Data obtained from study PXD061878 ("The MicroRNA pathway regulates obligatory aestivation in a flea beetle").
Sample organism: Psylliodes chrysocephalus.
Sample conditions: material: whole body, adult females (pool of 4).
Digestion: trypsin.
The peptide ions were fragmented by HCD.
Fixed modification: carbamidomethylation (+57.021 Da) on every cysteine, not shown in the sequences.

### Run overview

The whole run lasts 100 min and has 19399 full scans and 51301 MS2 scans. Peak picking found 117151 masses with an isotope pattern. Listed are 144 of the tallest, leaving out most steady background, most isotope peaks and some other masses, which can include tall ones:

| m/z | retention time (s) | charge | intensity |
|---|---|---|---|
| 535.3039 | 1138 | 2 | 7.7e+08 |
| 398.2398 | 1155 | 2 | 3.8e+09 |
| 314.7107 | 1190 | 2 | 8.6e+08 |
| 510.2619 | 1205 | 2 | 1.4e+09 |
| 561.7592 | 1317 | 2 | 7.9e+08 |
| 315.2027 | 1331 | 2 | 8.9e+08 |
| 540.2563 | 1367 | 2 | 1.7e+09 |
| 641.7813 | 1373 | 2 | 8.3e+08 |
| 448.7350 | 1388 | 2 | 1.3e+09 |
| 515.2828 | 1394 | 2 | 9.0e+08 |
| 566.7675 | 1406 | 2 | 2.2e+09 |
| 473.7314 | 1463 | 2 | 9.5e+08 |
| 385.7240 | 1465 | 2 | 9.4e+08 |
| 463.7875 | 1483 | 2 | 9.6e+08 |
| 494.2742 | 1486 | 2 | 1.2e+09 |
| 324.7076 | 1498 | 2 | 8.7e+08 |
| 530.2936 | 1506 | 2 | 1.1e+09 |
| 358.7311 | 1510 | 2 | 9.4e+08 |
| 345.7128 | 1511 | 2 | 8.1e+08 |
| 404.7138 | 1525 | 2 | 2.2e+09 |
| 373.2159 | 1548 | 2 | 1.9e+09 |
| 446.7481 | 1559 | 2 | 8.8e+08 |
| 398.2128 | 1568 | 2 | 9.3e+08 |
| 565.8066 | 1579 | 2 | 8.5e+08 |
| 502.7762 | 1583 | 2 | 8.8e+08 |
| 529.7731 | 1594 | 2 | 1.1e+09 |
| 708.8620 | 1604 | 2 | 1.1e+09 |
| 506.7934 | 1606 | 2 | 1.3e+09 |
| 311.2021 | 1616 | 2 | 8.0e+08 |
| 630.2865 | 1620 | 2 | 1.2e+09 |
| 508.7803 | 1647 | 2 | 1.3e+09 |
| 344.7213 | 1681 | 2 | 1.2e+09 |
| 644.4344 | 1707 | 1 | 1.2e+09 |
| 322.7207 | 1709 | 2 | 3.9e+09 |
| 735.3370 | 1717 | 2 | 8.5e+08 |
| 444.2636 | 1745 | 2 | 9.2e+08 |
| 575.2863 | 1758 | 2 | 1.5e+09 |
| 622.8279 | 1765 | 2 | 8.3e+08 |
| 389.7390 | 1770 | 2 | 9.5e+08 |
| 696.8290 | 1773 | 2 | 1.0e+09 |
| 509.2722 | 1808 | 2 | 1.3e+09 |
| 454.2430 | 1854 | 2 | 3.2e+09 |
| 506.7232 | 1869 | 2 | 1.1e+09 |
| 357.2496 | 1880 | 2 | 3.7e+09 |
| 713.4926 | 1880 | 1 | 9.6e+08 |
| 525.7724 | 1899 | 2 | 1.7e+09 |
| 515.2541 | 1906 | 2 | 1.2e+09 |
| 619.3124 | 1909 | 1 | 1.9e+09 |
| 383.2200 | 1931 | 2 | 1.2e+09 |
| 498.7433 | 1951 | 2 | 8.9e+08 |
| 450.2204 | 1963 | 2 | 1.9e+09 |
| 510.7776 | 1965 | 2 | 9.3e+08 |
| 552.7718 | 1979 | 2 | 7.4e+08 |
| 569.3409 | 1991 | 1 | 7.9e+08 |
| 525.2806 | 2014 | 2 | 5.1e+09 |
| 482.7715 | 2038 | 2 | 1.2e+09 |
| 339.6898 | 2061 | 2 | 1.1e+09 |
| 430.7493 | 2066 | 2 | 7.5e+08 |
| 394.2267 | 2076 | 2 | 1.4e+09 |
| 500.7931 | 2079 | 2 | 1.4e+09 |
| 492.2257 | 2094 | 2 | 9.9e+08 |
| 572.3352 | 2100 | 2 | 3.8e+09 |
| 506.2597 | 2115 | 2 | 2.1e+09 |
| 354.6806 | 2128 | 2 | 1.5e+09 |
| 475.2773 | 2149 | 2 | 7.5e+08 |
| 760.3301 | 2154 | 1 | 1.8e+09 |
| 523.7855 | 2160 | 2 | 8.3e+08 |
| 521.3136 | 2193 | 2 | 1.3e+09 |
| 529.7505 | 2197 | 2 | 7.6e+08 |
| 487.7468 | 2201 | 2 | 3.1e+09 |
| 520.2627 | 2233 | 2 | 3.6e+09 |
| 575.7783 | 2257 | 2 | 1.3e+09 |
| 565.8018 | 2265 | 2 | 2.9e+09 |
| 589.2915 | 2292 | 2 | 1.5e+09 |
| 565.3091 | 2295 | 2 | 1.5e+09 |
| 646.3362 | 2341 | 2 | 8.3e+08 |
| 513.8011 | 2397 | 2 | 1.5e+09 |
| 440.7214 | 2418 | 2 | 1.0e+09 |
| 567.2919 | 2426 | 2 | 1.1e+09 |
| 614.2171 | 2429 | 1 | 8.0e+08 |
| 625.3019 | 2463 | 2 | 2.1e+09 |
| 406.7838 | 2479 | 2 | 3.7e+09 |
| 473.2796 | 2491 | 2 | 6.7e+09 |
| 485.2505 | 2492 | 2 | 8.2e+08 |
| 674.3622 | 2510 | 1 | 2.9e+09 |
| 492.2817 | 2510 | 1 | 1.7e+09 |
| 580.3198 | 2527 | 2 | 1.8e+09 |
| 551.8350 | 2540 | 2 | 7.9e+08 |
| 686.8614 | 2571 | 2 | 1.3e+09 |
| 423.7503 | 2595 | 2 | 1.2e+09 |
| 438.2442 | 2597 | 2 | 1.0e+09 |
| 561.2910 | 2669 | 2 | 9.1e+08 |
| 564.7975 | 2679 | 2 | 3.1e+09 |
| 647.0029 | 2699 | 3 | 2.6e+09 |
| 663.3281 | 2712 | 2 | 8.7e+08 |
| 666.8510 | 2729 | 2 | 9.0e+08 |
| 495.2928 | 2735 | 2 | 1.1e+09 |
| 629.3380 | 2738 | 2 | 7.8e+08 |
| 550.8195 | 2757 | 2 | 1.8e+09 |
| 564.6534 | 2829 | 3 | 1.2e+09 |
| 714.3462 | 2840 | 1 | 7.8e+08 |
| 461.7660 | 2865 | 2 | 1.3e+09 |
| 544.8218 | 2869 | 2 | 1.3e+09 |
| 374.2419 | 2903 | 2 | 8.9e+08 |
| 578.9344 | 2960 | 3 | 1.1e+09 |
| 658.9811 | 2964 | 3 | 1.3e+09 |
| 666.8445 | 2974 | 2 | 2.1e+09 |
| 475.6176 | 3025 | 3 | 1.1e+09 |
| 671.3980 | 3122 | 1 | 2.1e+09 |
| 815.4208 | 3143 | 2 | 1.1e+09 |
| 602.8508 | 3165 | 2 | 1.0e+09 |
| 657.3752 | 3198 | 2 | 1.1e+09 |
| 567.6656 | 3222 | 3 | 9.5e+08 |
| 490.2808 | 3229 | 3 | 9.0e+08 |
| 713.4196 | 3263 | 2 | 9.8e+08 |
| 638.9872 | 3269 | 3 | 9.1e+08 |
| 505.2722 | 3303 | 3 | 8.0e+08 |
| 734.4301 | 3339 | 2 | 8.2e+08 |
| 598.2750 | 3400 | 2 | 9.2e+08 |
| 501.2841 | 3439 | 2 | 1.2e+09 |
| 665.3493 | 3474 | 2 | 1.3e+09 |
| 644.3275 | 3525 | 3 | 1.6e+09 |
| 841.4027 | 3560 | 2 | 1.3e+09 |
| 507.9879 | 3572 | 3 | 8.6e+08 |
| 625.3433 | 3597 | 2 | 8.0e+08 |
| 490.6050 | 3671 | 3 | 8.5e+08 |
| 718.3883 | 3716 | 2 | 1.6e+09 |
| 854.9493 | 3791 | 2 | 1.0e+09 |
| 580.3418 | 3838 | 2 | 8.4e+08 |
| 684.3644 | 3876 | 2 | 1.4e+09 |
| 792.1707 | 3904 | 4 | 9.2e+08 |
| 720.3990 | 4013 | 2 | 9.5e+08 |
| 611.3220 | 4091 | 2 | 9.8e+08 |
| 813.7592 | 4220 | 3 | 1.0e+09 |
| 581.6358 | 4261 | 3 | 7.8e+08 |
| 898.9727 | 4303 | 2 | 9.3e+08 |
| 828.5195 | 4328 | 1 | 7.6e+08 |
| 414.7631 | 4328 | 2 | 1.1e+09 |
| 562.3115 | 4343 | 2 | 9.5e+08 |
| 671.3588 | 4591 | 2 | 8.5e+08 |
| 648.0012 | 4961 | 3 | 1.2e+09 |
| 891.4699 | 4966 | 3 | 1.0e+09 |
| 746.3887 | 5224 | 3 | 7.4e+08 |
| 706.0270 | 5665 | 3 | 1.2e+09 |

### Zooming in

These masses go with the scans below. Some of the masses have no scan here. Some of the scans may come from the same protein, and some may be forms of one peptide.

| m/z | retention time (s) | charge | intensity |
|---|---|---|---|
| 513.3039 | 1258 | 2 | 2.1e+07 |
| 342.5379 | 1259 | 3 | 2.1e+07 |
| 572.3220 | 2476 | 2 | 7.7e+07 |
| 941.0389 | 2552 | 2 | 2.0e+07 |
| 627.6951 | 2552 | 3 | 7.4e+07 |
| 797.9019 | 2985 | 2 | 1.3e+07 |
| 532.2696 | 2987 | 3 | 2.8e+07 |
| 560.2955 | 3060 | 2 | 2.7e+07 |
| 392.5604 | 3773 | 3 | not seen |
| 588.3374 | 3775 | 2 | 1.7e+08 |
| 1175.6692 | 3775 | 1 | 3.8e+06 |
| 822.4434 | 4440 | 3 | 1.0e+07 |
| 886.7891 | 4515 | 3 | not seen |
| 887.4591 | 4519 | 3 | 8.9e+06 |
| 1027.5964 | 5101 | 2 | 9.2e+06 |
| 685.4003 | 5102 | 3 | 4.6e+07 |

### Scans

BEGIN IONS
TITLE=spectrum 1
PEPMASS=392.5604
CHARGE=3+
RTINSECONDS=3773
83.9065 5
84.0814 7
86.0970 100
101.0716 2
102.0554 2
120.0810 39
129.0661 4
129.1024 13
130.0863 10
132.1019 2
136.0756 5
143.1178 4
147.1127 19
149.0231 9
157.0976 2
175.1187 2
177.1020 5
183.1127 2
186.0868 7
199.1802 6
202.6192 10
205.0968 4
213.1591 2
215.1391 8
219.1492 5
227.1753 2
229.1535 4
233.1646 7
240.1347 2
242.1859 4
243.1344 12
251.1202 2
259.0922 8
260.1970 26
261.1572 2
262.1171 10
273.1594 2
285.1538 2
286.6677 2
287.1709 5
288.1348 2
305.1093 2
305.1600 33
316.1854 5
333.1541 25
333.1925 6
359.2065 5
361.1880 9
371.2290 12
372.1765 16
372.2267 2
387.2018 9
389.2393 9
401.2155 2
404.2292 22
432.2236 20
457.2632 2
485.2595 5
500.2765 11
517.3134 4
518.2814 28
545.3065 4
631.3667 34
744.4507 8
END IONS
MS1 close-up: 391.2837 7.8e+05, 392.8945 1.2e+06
Ion assignments:
y1 +K	147.1127
y2 +L	260.1970
y3 +E	389.2393
y4 +E	518.2814
y5 +L	631.3667
y5++	316.1854
y6 +L	744.4507
b2 +AG	129.0661
b3 +G	186.0868
b4 +F	333.1541
b5 +V	432.2236
b6 +L	545.3065
y1-H2O	129.1024
y1-NH3	130.0863
y2-H2O	242.1859
y3-H2O	371.2290
y4-H2O	500.2765
a2	101.0716
a4	305.1600
a5	404.2292
a6	517.3134
GF-CO internal	177.1020
LL-CO internal	199.1802
GF internal	205.0968
VL internal	213.1591
LE-CO internal	215.1391
LL internal	227.1753
LE internal	243.1344
EE internal	259.0922
GGF internal	262.1171
GGFV internal	361.1880
LEE internal	372.1765
LLEE internal	485.2595
imm. K-NH3	84.0814
imm. L/I	86.0970
imm. E	102.0554
imm. F	120.0810
Putative peptide: AGGFVLLEELK
Confidence in the match: high
Other possibilities: none found
Source protein: Fatty acid synthase (PSYICH_LOCUS15116, A0A9P0DBQ1)

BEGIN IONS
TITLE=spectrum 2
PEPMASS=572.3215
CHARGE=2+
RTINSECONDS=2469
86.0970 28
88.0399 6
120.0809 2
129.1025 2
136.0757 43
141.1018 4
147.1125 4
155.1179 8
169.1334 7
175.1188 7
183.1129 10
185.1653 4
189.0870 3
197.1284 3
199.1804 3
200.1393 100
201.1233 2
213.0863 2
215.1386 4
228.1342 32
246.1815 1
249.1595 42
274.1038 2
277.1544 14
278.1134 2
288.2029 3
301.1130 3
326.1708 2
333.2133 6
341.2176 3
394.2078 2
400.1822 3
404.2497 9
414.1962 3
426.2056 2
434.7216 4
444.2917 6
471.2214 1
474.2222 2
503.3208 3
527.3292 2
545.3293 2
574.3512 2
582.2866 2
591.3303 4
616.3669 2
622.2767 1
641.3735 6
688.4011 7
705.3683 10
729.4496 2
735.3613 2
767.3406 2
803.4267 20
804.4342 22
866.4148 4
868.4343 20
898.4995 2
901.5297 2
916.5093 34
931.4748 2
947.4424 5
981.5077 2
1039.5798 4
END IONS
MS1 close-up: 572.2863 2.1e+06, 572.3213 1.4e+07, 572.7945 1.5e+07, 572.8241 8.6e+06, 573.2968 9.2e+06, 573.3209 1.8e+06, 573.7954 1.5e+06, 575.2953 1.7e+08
Ion assignments:
y1 +K	147.1125
y2 +V	246.1815
y3 +S	333.2133
y4 +A	404.2497
y5 +V	503.3208
y6 +A	574.3512
y7 +N	688.4011
y8 +D	803.4267
y9 +I	916.5093
b2 +NI	228.1342
b3 +I	341.2176
y1-H2O	129.1025
y9-H2O	898.4995
a2	200.1393
DNA internal	301.1130
DNAV internal	400.1822
IDNA internal	414.1962
imm. L/I	86.0970
imm. D	88.0399
Putative peptide: NIIDNAVASVK
Confidence in the match: high
Other possibilities: none found
Source protein: Fatty acid synthase (PSYICH_LOCUS15116, A0A9P0DBQ1)

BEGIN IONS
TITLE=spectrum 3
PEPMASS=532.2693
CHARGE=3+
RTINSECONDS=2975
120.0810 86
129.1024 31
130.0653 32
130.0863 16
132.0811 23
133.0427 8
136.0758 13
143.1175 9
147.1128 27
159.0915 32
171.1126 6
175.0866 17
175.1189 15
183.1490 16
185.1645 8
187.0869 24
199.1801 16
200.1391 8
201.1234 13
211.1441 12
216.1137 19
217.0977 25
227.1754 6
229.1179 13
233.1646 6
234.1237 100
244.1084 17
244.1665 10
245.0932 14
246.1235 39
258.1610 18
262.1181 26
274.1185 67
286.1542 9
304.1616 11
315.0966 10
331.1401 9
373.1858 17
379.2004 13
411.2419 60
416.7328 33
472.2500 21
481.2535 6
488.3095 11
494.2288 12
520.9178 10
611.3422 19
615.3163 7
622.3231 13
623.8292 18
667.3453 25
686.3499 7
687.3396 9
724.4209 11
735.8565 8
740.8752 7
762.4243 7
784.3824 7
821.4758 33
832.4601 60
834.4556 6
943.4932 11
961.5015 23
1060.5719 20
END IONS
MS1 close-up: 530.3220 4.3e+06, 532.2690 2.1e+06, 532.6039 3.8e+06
Ion assignments:
y1 +K	147.1128
y3 +TM	379.2004
y4 +D	494.2288
y5 +K	622.3231
y7 +PL	832.4601
y7++	416.7328
y8 +E	961.5015
y8++	481.2535
y9 +V	1060.5719
y10++ +W	623.8292
y11++ +S	667.3453
y12++ +F	740.8752
b2 +NF	262.1181
y1-H2O	129.1024
y1-NH3	130.0863
y8-H2O	943.4932
y8-H2O++	472.2500
y10-NH3++	615.3163
b2-H2O	244.1084
b2-NH3	245.0932
b3-H2O	331.1401
a2	234.1237
PL-CO internal	183.1490
VE-CO internal	201.1234
PL internal	211.1441
VE internal	229.1179
SW-CO internal	246.1235
WV-CO internal	258.1610
SW internal	274.1185
WV internal	286.1542
SWV internal	373.1858
PLKDTM internal	686.3499
imm. F	120.0810
imm. W	159.0915
Putative peptide: NFSWVEPLKDTMK
Confidence in the match: high
Other possibilities: none found
Source protein: Fatty acid synthase (PSYICH_LOCUS15116, A0A9P0DBQ1)

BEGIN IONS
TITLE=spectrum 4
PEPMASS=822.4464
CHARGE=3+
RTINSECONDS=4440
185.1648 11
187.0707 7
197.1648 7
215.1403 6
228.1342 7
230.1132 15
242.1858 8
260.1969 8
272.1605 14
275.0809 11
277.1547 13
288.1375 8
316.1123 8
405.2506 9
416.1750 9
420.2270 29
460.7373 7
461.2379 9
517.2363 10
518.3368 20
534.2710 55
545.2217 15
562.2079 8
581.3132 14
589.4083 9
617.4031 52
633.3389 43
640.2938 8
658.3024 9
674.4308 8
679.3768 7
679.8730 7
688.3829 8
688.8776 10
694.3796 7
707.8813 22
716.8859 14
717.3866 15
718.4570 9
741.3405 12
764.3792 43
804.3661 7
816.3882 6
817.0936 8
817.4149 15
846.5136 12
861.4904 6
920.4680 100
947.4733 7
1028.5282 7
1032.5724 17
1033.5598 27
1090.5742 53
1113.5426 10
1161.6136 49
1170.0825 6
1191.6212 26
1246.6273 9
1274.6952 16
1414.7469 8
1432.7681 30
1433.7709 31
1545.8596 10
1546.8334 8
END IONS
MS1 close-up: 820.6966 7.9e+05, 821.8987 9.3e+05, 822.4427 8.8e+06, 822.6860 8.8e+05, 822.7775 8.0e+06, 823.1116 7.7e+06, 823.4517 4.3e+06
Ion assignments:
y2 +LK	260.1969
y3 +C	420.2270
y4 +N	534.2710
y5 +V	633.3389
y6 +M	764.3792
y8 +VG	920.4680
y8++	460.7373
y9 +L	1033.5598
y10 +G	1090.5742
y11 +T	1191.6212
y13++ +EL	717.3866
b2 +KI	242.1858
b3 +Y	405.2506
b4 +L	518.3368
b5 +V	617.4031
b6 +T	718.4570
b7 +Q	846.5136
b9 +GE	1032.5724
b10 +E	1161.6136
b10++	581.3132
b11 +L	1274.6952
b12++ +T	688.3829
b13 +G	1432.7681
b13++	716.8859
b14 +L	1545.8596
y4-NH3	517.2363
y7-NH3	804.3661
b12-H2O++	679.3768
b12-NH3++	679.8730
b13-H2O	1414.7469
b13-H2O++	707.8813
a5	589.4083
GE internal	187.0707
LT internal	215.1403
TQ internal	230.1132
LTG internal	272.1605
NC internal	275.0809
IY internal	277.1547
VGM internal	288.1375
GEE internal	316.1123
TQGE internal	416.1750
b13 13C	1433.7709
Putative peptide: KIYLVTQGEELTGLVGMVNCLK
Confidence in the match: high
Other possibilities: none found
Source protein: Fatty acid synthase (PSYICH_LOCUS15116, A0A9P0DBQ1)

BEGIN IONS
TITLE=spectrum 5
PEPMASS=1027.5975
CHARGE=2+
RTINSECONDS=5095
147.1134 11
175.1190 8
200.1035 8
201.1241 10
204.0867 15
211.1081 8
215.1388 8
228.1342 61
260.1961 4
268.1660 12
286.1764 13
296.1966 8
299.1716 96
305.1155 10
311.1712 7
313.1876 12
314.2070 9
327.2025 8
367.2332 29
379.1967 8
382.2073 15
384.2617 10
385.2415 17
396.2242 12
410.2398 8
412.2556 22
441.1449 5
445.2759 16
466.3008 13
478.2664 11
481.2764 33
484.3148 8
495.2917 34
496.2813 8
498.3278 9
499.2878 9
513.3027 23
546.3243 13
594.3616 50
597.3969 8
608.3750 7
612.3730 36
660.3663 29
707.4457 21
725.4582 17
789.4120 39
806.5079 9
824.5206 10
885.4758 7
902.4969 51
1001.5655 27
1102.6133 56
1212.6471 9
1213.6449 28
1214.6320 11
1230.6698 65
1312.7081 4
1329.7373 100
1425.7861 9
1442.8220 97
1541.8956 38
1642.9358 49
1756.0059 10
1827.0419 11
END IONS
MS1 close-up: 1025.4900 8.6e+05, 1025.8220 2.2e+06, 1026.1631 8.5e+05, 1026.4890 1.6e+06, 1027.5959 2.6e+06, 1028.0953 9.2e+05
Ion assignments:
y1 +K	147.1134
y2 +L	260.1961
y5 +GGA	445.2759
y6 +T	546.3243
y7 +N	660.3663
y8 +E	789.4120
y9 +I	902.4969
y10 +V	1001.5655
y11 +T	1102.6133
y12 +Q	1230.6698
y13 +V	1329.7373
y14 +I	1442.8220
y15 +V	1541.8956
y16 +T	1642.9358
y17 +L	1756.0059
y18 +A	1827.0419
b2 +VQ	228.1342
b3 +A	299.1716
b4 +L	412.2556
b5 +T	513.3027
b6 +V	612.3730
b7 +I	725.4582
b8 +V	824.5206
y3-NH3	314.2070
y9-NH3	885.4758
y12-H2O	1212.6471
y12-NH3	1213.6449
y13-NH3	1312.7081
y14-NH3	1425.7861
b2-NH3	211.1081
b5-H2O	495.2917
b5-NH3	496.2813
b6-H2O	594.3616
b7-H2O	707.4457
b8-H2O	806.5079
a4	384.2617
QA internal	200.1035
TV internal	201.1241
LT internal	215.1388
ALT-H2O internal	268.1660
ALT internal	286.1764
QAL internal	313.1876
ALTV internal	385.2415
Putative peptide: VQALTVIVQTVIENTGGALK
Confidence in the match: high
Other possibilities: none found
Source protein: Fatty acid synthase (PSYICH_LOCUS15116, A0A9P0DBQ1)

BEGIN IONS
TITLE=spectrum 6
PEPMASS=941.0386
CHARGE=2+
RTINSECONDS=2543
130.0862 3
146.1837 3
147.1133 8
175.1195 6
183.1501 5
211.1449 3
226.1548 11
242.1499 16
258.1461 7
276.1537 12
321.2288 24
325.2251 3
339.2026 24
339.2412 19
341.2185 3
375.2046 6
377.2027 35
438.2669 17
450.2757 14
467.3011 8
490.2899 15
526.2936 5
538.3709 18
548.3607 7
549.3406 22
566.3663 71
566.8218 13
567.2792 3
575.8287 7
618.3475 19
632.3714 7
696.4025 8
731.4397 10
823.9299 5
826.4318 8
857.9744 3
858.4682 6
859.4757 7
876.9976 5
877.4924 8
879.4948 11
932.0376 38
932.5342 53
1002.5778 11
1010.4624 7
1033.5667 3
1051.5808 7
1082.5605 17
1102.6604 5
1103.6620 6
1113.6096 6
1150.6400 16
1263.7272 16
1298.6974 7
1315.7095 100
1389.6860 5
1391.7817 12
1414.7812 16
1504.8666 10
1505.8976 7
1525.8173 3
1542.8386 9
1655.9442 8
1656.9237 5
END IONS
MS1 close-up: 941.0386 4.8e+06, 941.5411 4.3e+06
Ion assignments:
y1 +K	147.1133
y2 +E	276.1537
y3 +T	377.2027
y4 +I	490.2899
y5 +Q	618.3475
y6 +I	731.4397
y9 +ATV	1002.5778
y12 +PTD	1315.7095
y13 +V	1414.7812
y14 +Q	1542.8386
y15 +I	1655.9442
y16++ +P	876.9976
b2 +KP	226.1548
b3 +I	339.2412
b4 +Q	467.3011
b5 +V	566.3663
b8 +PTD	879.4948
b10 +AT	1051.5808
b10++	526.2936
b11 +V	1150.6400
b11++	575.8287
b12 +I	1263.7272
b12++	632.3714
b13 +Q	1391.7817
b13++	696.4025
b14 +I	1504.8666
y1-NH3	130.0862
y2-H2O	258.1461
y12-NH3	1298.6974
y14-NH3	1525.8173
b3-H2O	321.2288
b4-NH3	450.2757
b5-H2O	548.3607
b5-NH3	549.3406
b10-H2O	1033.5667
b11-H2O++	566.8218
b16-NH3++	859.4757
a5	538.3709
prec-H2O++	932.0376
prec-NH3++	932.5342
PI-CO internal	183.1501
PI internal	211.1449
IQ internal	242.1499
PIQ internal	339.2026
IQV internal	341.2185
y16++ 13C	877.4924
Putative peptide: KPIQVPTDATVIQITEK
Confidence in the match: high
Other possibilities: none found
Source protein: Fatty acid synthase (PSYICH_LOCUS15116, A0A9P0DBQ1)

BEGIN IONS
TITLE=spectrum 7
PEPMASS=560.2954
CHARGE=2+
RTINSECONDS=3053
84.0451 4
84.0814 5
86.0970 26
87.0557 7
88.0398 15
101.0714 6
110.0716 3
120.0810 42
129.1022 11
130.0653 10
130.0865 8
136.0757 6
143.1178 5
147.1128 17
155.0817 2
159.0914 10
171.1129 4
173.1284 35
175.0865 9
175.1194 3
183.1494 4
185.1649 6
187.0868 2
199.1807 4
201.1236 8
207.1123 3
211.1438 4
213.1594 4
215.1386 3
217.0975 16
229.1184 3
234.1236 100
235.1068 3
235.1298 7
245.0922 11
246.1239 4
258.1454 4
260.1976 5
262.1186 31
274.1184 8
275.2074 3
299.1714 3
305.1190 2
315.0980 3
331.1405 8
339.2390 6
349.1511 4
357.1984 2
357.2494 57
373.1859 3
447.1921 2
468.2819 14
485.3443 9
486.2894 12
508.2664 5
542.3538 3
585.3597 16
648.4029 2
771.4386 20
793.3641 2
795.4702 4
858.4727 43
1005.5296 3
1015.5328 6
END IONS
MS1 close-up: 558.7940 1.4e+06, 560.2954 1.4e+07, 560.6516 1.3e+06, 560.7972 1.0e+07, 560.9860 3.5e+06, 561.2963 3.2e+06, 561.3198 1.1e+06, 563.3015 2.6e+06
Against scan 3, the neutral mass is about 475.21 Da lighter. The peaks in common include scan 3's b2 and y1. Shifted by that mass: scan 3's y7 to 357.2494 (y3 here), y8 to 486.2894 (y4 here), y9 to 585.3597 (y5 here).
Ion assignments:
y1 +K	147.1128
y2 +L	260.1976
y3 +P	357.2494
y4 +E	486.2894
y5 +V	585.3597
y6 +W	771.4386
y7 +S	858.4727
b2 +NF	262.1186
b3 +S	349.1511
y1-H2O	129.1022
y1-NH3	130.0865
y3-H2O	339.2390
y4-H2O	468.2819
b2-NH3	245.0922
b3-H2O	331.1405
a1	87.0557
a2	234.1236
PL-CO internal	183.1494
VE-CO internal	201.1236
FS-CO internal	207.1123
PL internal	211.1438
FS-H2O internal	217.0975
VE internal	229.1184
FS internal	235.1068
SW-CO internal	246.1239
SW internal	274.1184
SWV internal	373.1859
imm. E-H2O	84.0451
imm. K-NH3	84.0814
imm. L/I	86.0970
imm. F	120.0810
imm. W	159.0914
a2 13C	235.1298
Putative peptide: NFSWVEPLK
Confidence in the match: high
Other possibilities: none found
Source protein: Fatty acid synthase (PSYICH_LOCUS15116, A0A9P0DBQ1)

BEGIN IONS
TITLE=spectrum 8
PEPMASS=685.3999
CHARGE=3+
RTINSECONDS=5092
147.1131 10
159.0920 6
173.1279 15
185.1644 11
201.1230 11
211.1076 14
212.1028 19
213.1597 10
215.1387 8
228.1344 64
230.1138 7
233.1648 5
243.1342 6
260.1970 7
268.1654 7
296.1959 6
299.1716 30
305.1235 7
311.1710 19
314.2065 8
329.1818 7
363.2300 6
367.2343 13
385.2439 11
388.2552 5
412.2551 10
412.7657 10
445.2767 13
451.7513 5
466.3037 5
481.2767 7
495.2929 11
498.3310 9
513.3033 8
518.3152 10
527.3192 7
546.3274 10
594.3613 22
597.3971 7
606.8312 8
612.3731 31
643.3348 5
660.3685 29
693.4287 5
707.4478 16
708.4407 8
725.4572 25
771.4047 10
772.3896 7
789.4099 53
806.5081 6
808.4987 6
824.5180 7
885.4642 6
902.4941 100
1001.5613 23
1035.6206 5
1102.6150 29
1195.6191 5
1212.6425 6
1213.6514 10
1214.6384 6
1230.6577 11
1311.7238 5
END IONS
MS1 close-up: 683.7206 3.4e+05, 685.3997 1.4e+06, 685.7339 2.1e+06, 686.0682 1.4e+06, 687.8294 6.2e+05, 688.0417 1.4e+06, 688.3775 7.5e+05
Same neutral mass as scan 5, in a different charge state and at about the same time. The peaks in common include that scan's y2, y5, y6, y7, y8, y9, y10 and y11.
Ion assignments:
y1 +K	147.1131
y2 +L	260.1970
y4 +GA	388.2552
y5 +G	445.2767
y6 +T	546.3274
y7 +N	660.3685
y8 +E	789.4099
y9 +I	902.4941
y9++	451.7513
y10 +V	1001.5613
y11 +T	1102.6150
b2 +VQ	228.1344
b3 +A	299.1716
b4 +L	412.2551
b5 +T	513.3033
b6 +V	612.3731
b7 +I	725.4572
b8 +V	824.5180
y3-NH3	314.2065
y7-NH3	643.3348
y8-H2O	771.4047
y8-NH3	772.3896
y9-NH3	885.4642
y12-NH3	1213.6514
y12-H2O++	606.8312
y13-H2O	1311.7238
b2-NH3	211.1076
b5-H2O	495.2929
b6-H2O	594.3613
b7-H2O	707.4478
b8-H2O	806.5081
b10-H2O	1035.6206
TV-CO internal	173.1279
VI-CO internal	185.1644
TV internal	201.1230
QT-H2O internal	212.1028
VI internal	213.1597
LT internal	215.1387
QT internal	230.1138
IE internal	243.1342
VQT-H2O internal	311.1710
VQT internal	329.1818
ALTV internal	385.2439
Putative peptide: VQALTVIVQTVIENTGGALK
Confidence in the match: high
Other possibilities: none found
Source protein: Fatty acid synthase (PSYICH_LOCUS15116, A0A9P0DBQ1)

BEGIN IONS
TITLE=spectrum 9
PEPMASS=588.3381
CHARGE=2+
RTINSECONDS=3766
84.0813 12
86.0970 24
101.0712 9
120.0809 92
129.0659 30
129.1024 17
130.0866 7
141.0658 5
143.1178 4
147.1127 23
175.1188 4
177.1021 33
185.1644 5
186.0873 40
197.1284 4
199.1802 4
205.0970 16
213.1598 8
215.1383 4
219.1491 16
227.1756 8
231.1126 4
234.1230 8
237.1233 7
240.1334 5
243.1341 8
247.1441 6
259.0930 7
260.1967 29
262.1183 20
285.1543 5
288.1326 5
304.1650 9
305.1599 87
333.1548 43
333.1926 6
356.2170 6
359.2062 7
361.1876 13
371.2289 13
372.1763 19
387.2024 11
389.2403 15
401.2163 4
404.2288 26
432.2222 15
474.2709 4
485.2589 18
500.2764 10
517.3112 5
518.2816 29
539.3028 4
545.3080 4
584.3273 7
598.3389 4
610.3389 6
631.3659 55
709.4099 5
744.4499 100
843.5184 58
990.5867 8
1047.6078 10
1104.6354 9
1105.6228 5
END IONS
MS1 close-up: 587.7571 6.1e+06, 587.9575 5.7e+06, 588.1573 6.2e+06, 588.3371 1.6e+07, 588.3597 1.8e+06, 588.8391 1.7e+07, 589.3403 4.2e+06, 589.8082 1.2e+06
Same neutral mass as scan 1, in a different charge state and at about the same time. The peaks in common include that scan's b5, b6, y1, y2, y3, y4, y5 and y6.
Ion assignments:
y1 +K	147.1127
y2 +L	260.1967
y3 +E	389.2403
y4 +E	518.2816
y5 +L	631.3659
y6 +L	744.4499
y7 +V	843.5184
y8 +F	990.5867
y9 +G	1047.6078
y10 +G	1104.6354
b2 +AG	129.0659
b3 +G	186.0873
b4 +F	333.1548
b5 +V	432.2222
b6 +L	545.3080
y1-H2O	129.1024
y1-NH3	130.0866
y3-H2O	371.2289
y4-H2O	500.2764
a2	101.0712
a4	305.1599
a5	404.2288
a6	517.3112
GF-CO internal	177.1021
VL-CO internal	185.1644
LL-CO internal	199.1802
GF internal	205.0970
VL internal	213.1598
LE-CO internal	215.1383
FV-CO internal	219.1491
LL internal	227.1756
LE internal	243.1341
FV internal	247.1441
EE internal	259.0930
GGF internal	262.1183
GFV internal	304.1650
LLE internal	356.2170
GGFV internal	361.1876
LEE internal	372.1763
LLEE internal	485.2589
imm. K-NH3	84.0813
imm. L/I	86.0970
imm. F	120.0809
Putative peptide: AGGFVLLEELK
Confidence in the match: high
Other possibilities: none found
Source protein: Fatty acid synthase (PSYICH_LOCUS15116, A0A9P0DBQ1)

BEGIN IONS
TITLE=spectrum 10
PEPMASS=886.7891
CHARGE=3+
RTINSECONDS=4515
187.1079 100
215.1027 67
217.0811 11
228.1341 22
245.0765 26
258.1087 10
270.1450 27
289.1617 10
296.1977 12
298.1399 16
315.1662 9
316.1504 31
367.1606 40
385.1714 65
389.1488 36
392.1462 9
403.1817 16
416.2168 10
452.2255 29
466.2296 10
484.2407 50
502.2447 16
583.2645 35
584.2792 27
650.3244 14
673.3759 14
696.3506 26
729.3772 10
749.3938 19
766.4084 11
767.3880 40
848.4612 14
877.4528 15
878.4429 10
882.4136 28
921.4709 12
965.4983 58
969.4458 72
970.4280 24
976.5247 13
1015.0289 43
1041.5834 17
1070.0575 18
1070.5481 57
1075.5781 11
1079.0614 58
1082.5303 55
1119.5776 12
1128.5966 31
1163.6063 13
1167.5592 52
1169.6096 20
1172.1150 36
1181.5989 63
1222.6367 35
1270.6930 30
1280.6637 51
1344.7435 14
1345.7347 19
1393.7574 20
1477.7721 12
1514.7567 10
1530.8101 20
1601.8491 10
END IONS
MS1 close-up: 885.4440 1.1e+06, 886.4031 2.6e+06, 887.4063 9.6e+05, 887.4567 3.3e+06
Ion assignments:
y2 +NR	289.1617
y3 +Y	452.2255
y4 +M	583.2645
y5 +L	696.3506
y6 +A	767.3880
y7 +D	882.4136
y8 +S	969.4458
y9 +L	1082.5303
y10 +V	1181.5989
y11 +V	1280.6637
y12 +L	1393.7574
y13 +H	1530.8101
y14 +A	1601.8491
y17++ +AQE	965.4983
y18++ +V	1015.0289
y19++ +Q	1079.0614
y20++ +V	1128.5966
y21++ +S	1172.1150
y22++ +T	1222.6367
b2 +DV	215.1027
b3 +T	316.1504
b4 +S	403.1817
b7 +VQV	729.3772
b14	1477.7721
y16-NH3++	921.4709
y19-H2O++	1070.0575
y19-NH3++	1070.5481
b3-H2O	298.1399
b4-H2O	385.1714
b5-H2O	484.2407
a2	187.1079
VQ internal	228.1341
QE internal	258.1087
SVQ internal	315.1662
TSVQ internal	416.2168
Putative peptide: DVTSVQVAQEAHLVVLSDALMYNR
Confidence in the match: high
Other possibilities: none found
Source protein: Fatty acid synthase (PSYICH_LOCUS15116, A0A9P0DBQ1)

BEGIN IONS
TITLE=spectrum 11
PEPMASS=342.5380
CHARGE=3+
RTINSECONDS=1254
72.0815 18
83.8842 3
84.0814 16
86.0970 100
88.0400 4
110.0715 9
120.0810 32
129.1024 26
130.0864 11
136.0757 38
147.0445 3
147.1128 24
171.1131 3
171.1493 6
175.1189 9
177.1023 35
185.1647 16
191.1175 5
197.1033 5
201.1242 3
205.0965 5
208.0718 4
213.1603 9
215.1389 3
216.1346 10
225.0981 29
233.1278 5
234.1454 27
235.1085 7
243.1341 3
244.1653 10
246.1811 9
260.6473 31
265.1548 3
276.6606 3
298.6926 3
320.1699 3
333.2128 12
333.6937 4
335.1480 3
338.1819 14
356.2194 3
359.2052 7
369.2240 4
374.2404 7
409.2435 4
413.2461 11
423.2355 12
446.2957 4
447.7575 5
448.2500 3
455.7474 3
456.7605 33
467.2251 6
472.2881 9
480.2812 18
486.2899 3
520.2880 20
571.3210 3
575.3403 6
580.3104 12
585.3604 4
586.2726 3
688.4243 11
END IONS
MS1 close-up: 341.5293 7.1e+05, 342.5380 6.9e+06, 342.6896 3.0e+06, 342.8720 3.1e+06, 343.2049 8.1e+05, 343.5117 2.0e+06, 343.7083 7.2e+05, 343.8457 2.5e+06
Ion assignments:
y1 +K	147.1128
y2 +S	234.1454
y3 +V	333.2128
y4 +I	446.2957
y5 +E	575.3403
y6 +L	688.4243
y7++ +H	413.2461
y8++ +S	456.7605
b2 +LS	201.1242
b3 +H	338.1819
b5 +LE	580.3104
y1-H2O	129.1024
y1-NH3	130.0864
y2-H2O	216.1346
y4-NH3++	215.1389
y8-H2O++	447.7575
y8-NH3++	448.2500
b3-H2O	320.1699
IV-CO internal	185.1647
SH-CO internal	197.1033
IV internal	213.1603
SH internal	225.0981
LE internal	243.1341
LEI internal	356.2194
SHLE internal	467.2251
imm. V	72.0815
imm. K-NH3	84.0814
imm. L/I	86.0970
imm. H	110.0715
Putative peptide: LSHLEIVSK
Confidence in the match: high
Other possibilities: none found
Source protein: Fatty acid synthase (PSYICH_LOCUS15116, A0A9P0DBQ1)

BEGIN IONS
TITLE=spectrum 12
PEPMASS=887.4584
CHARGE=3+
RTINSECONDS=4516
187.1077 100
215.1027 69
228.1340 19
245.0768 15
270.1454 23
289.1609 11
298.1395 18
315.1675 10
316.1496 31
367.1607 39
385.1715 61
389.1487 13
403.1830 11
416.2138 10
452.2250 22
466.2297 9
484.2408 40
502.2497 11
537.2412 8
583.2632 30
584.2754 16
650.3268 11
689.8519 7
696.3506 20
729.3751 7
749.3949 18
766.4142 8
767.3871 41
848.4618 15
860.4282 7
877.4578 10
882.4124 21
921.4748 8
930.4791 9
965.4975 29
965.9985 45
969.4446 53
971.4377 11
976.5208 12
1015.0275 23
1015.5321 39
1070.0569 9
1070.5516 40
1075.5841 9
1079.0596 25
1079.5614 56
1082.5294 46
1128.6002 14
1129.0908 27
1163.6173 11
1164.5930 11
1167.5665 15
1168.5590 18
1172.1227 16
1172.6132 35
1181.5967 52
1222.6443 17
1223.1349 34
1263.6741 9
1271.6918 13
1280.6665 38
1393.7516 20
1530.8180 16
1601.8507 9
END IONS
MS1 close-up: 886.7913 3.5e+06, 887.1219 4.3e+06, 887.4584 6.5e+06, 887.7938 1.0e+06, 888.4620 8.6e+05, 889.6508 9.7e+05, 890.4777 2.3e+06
Ion assignments:
y2 +NR	289.1609
y3 +Y	452.2250
y4 +M	583.2632
y5 +L	696.3506
y6 +A	767.3871
y7 +D	882.4124
y8 +S	969.4446
y9 +L	1082.5294
y10 +V	1181.5967
y11 +V	1280.6665
y12 +L	1393.7516
y13 +H	1530.8180
y14 +A	1601.8507
y17++ +AQE	965.4975
y18++ +V	1015.0275
y19++ +Q	1079.0596
y20++ +V	1128.6002
y22++ +TS	1222.6443
b2 +DV	215.1027
b3 +T	316.1496
b4 +S	403.1830
b5 +V	502.2497
b7 +QV	729.3751
b13++	689.8519
y19-H2O++	1070.0569
y19-NH3++	1070.5516
b3-H2O	298.1395
b4-H2O	385.1715
b5-H2O	484.2408
a2	187.1077
VQ internal	228.1340
SVQ internal	315.1675
TSVQ internal	416.2138
y17++ 13C	965.9985
y18++ 13C	1015.5321
y19++ 13C	1079.5614
Putative peptide: DVTSVQVAQEAHLVVLSDALMYNR with an M+2 precursor
Confidence in the match: high
Other possibilities: none found
Source protein: Fatty acid synthase (PSYICH_LOCUS15116, A0A9P0DBQ1)

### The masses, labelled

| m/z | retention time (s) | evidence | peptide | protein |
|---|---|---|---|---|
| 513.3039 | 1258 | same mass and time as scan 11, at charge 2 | LSHLEIVSK | Fatty acid synthase (A0A9P0DBQ1) |
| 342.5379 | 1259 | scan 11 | LSHLEIVSK | Fatty acid synthase (A0A9P0DBQ1) |
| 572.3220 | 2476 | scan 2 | NIIDNAVASVK | Fatty acid synthase (A0A9P0DBQ1) |
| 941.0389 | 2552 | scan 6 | KPIQVPTDATVIQITEK | Fatty acid synthase (A0A9P0DBQ1) |
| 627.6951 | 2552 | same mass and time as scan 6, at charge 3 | KPIQVPTDATVIQITEK | Fatty acid synthase (A0A9P0DBQ1) |
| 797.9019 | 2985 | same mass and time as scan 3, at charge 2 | NFSWVEPLKDTMK | Fatty acid synthase (A0A9P0DBQ1) |
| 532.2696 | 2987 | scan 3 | NFSWVEPLKDTMK | Fatty acid synthase (A0A9P0DBQ1) |
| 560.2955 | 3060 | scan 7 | NFSWVEPLK | Fatty acid synthase (A0A9P0DBQ1) |
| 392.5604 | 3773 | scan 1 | AGGFVLLEELK | Fatty acid synthase (A0A9P0DBQ1) |
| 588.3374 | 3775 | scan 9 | AGGFVLLEELK | Fatty acid synthase (A0A9P0DBQ1) |
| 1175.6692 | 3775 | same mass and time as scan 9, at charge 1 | AGGFVLLEELK | Fatty acid synthase (A0A9P0DBQ1) |
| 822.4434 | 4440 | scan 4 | KIYLVTQGEELTGLVGMVNCLK | Fatty acid synthase (A0A9P0DBQ1) |
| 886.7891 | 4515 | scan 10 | DVTSVQVAQEAHLVVLSDALMYNR | Fatty acid synthase (A0A9P0DBQ1) |
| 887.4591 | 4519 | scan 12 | DVTSVQVAQEAHLVVLSDALMYNR with an M+2 precursor | Fatty acid synthase (A0A9P0DBQ1) |
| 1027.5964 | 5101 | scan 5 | VQALTVIVQTVIENTGGALK | Fatty acid synthase (A0A9P0DBQ1) |
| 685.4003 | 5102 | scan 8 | VQALTVIVQTVIENTGGALK | Fatty acid synthase (A0A9P0DBQ1) |

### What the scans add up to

- Scans 1, 2, 3, 4, 5, 6, 7, 8, 9, 10, 11 and 12: 9 peptides of Fatty acid synthase (PSYICH_LOCUS15116, A0A9P0DBQ1). These scans cover residues 1146-1165, 1223-1246, 1248-1269, 1277-1285, 1298-1327 and 1335-1356 of its 2380 residues.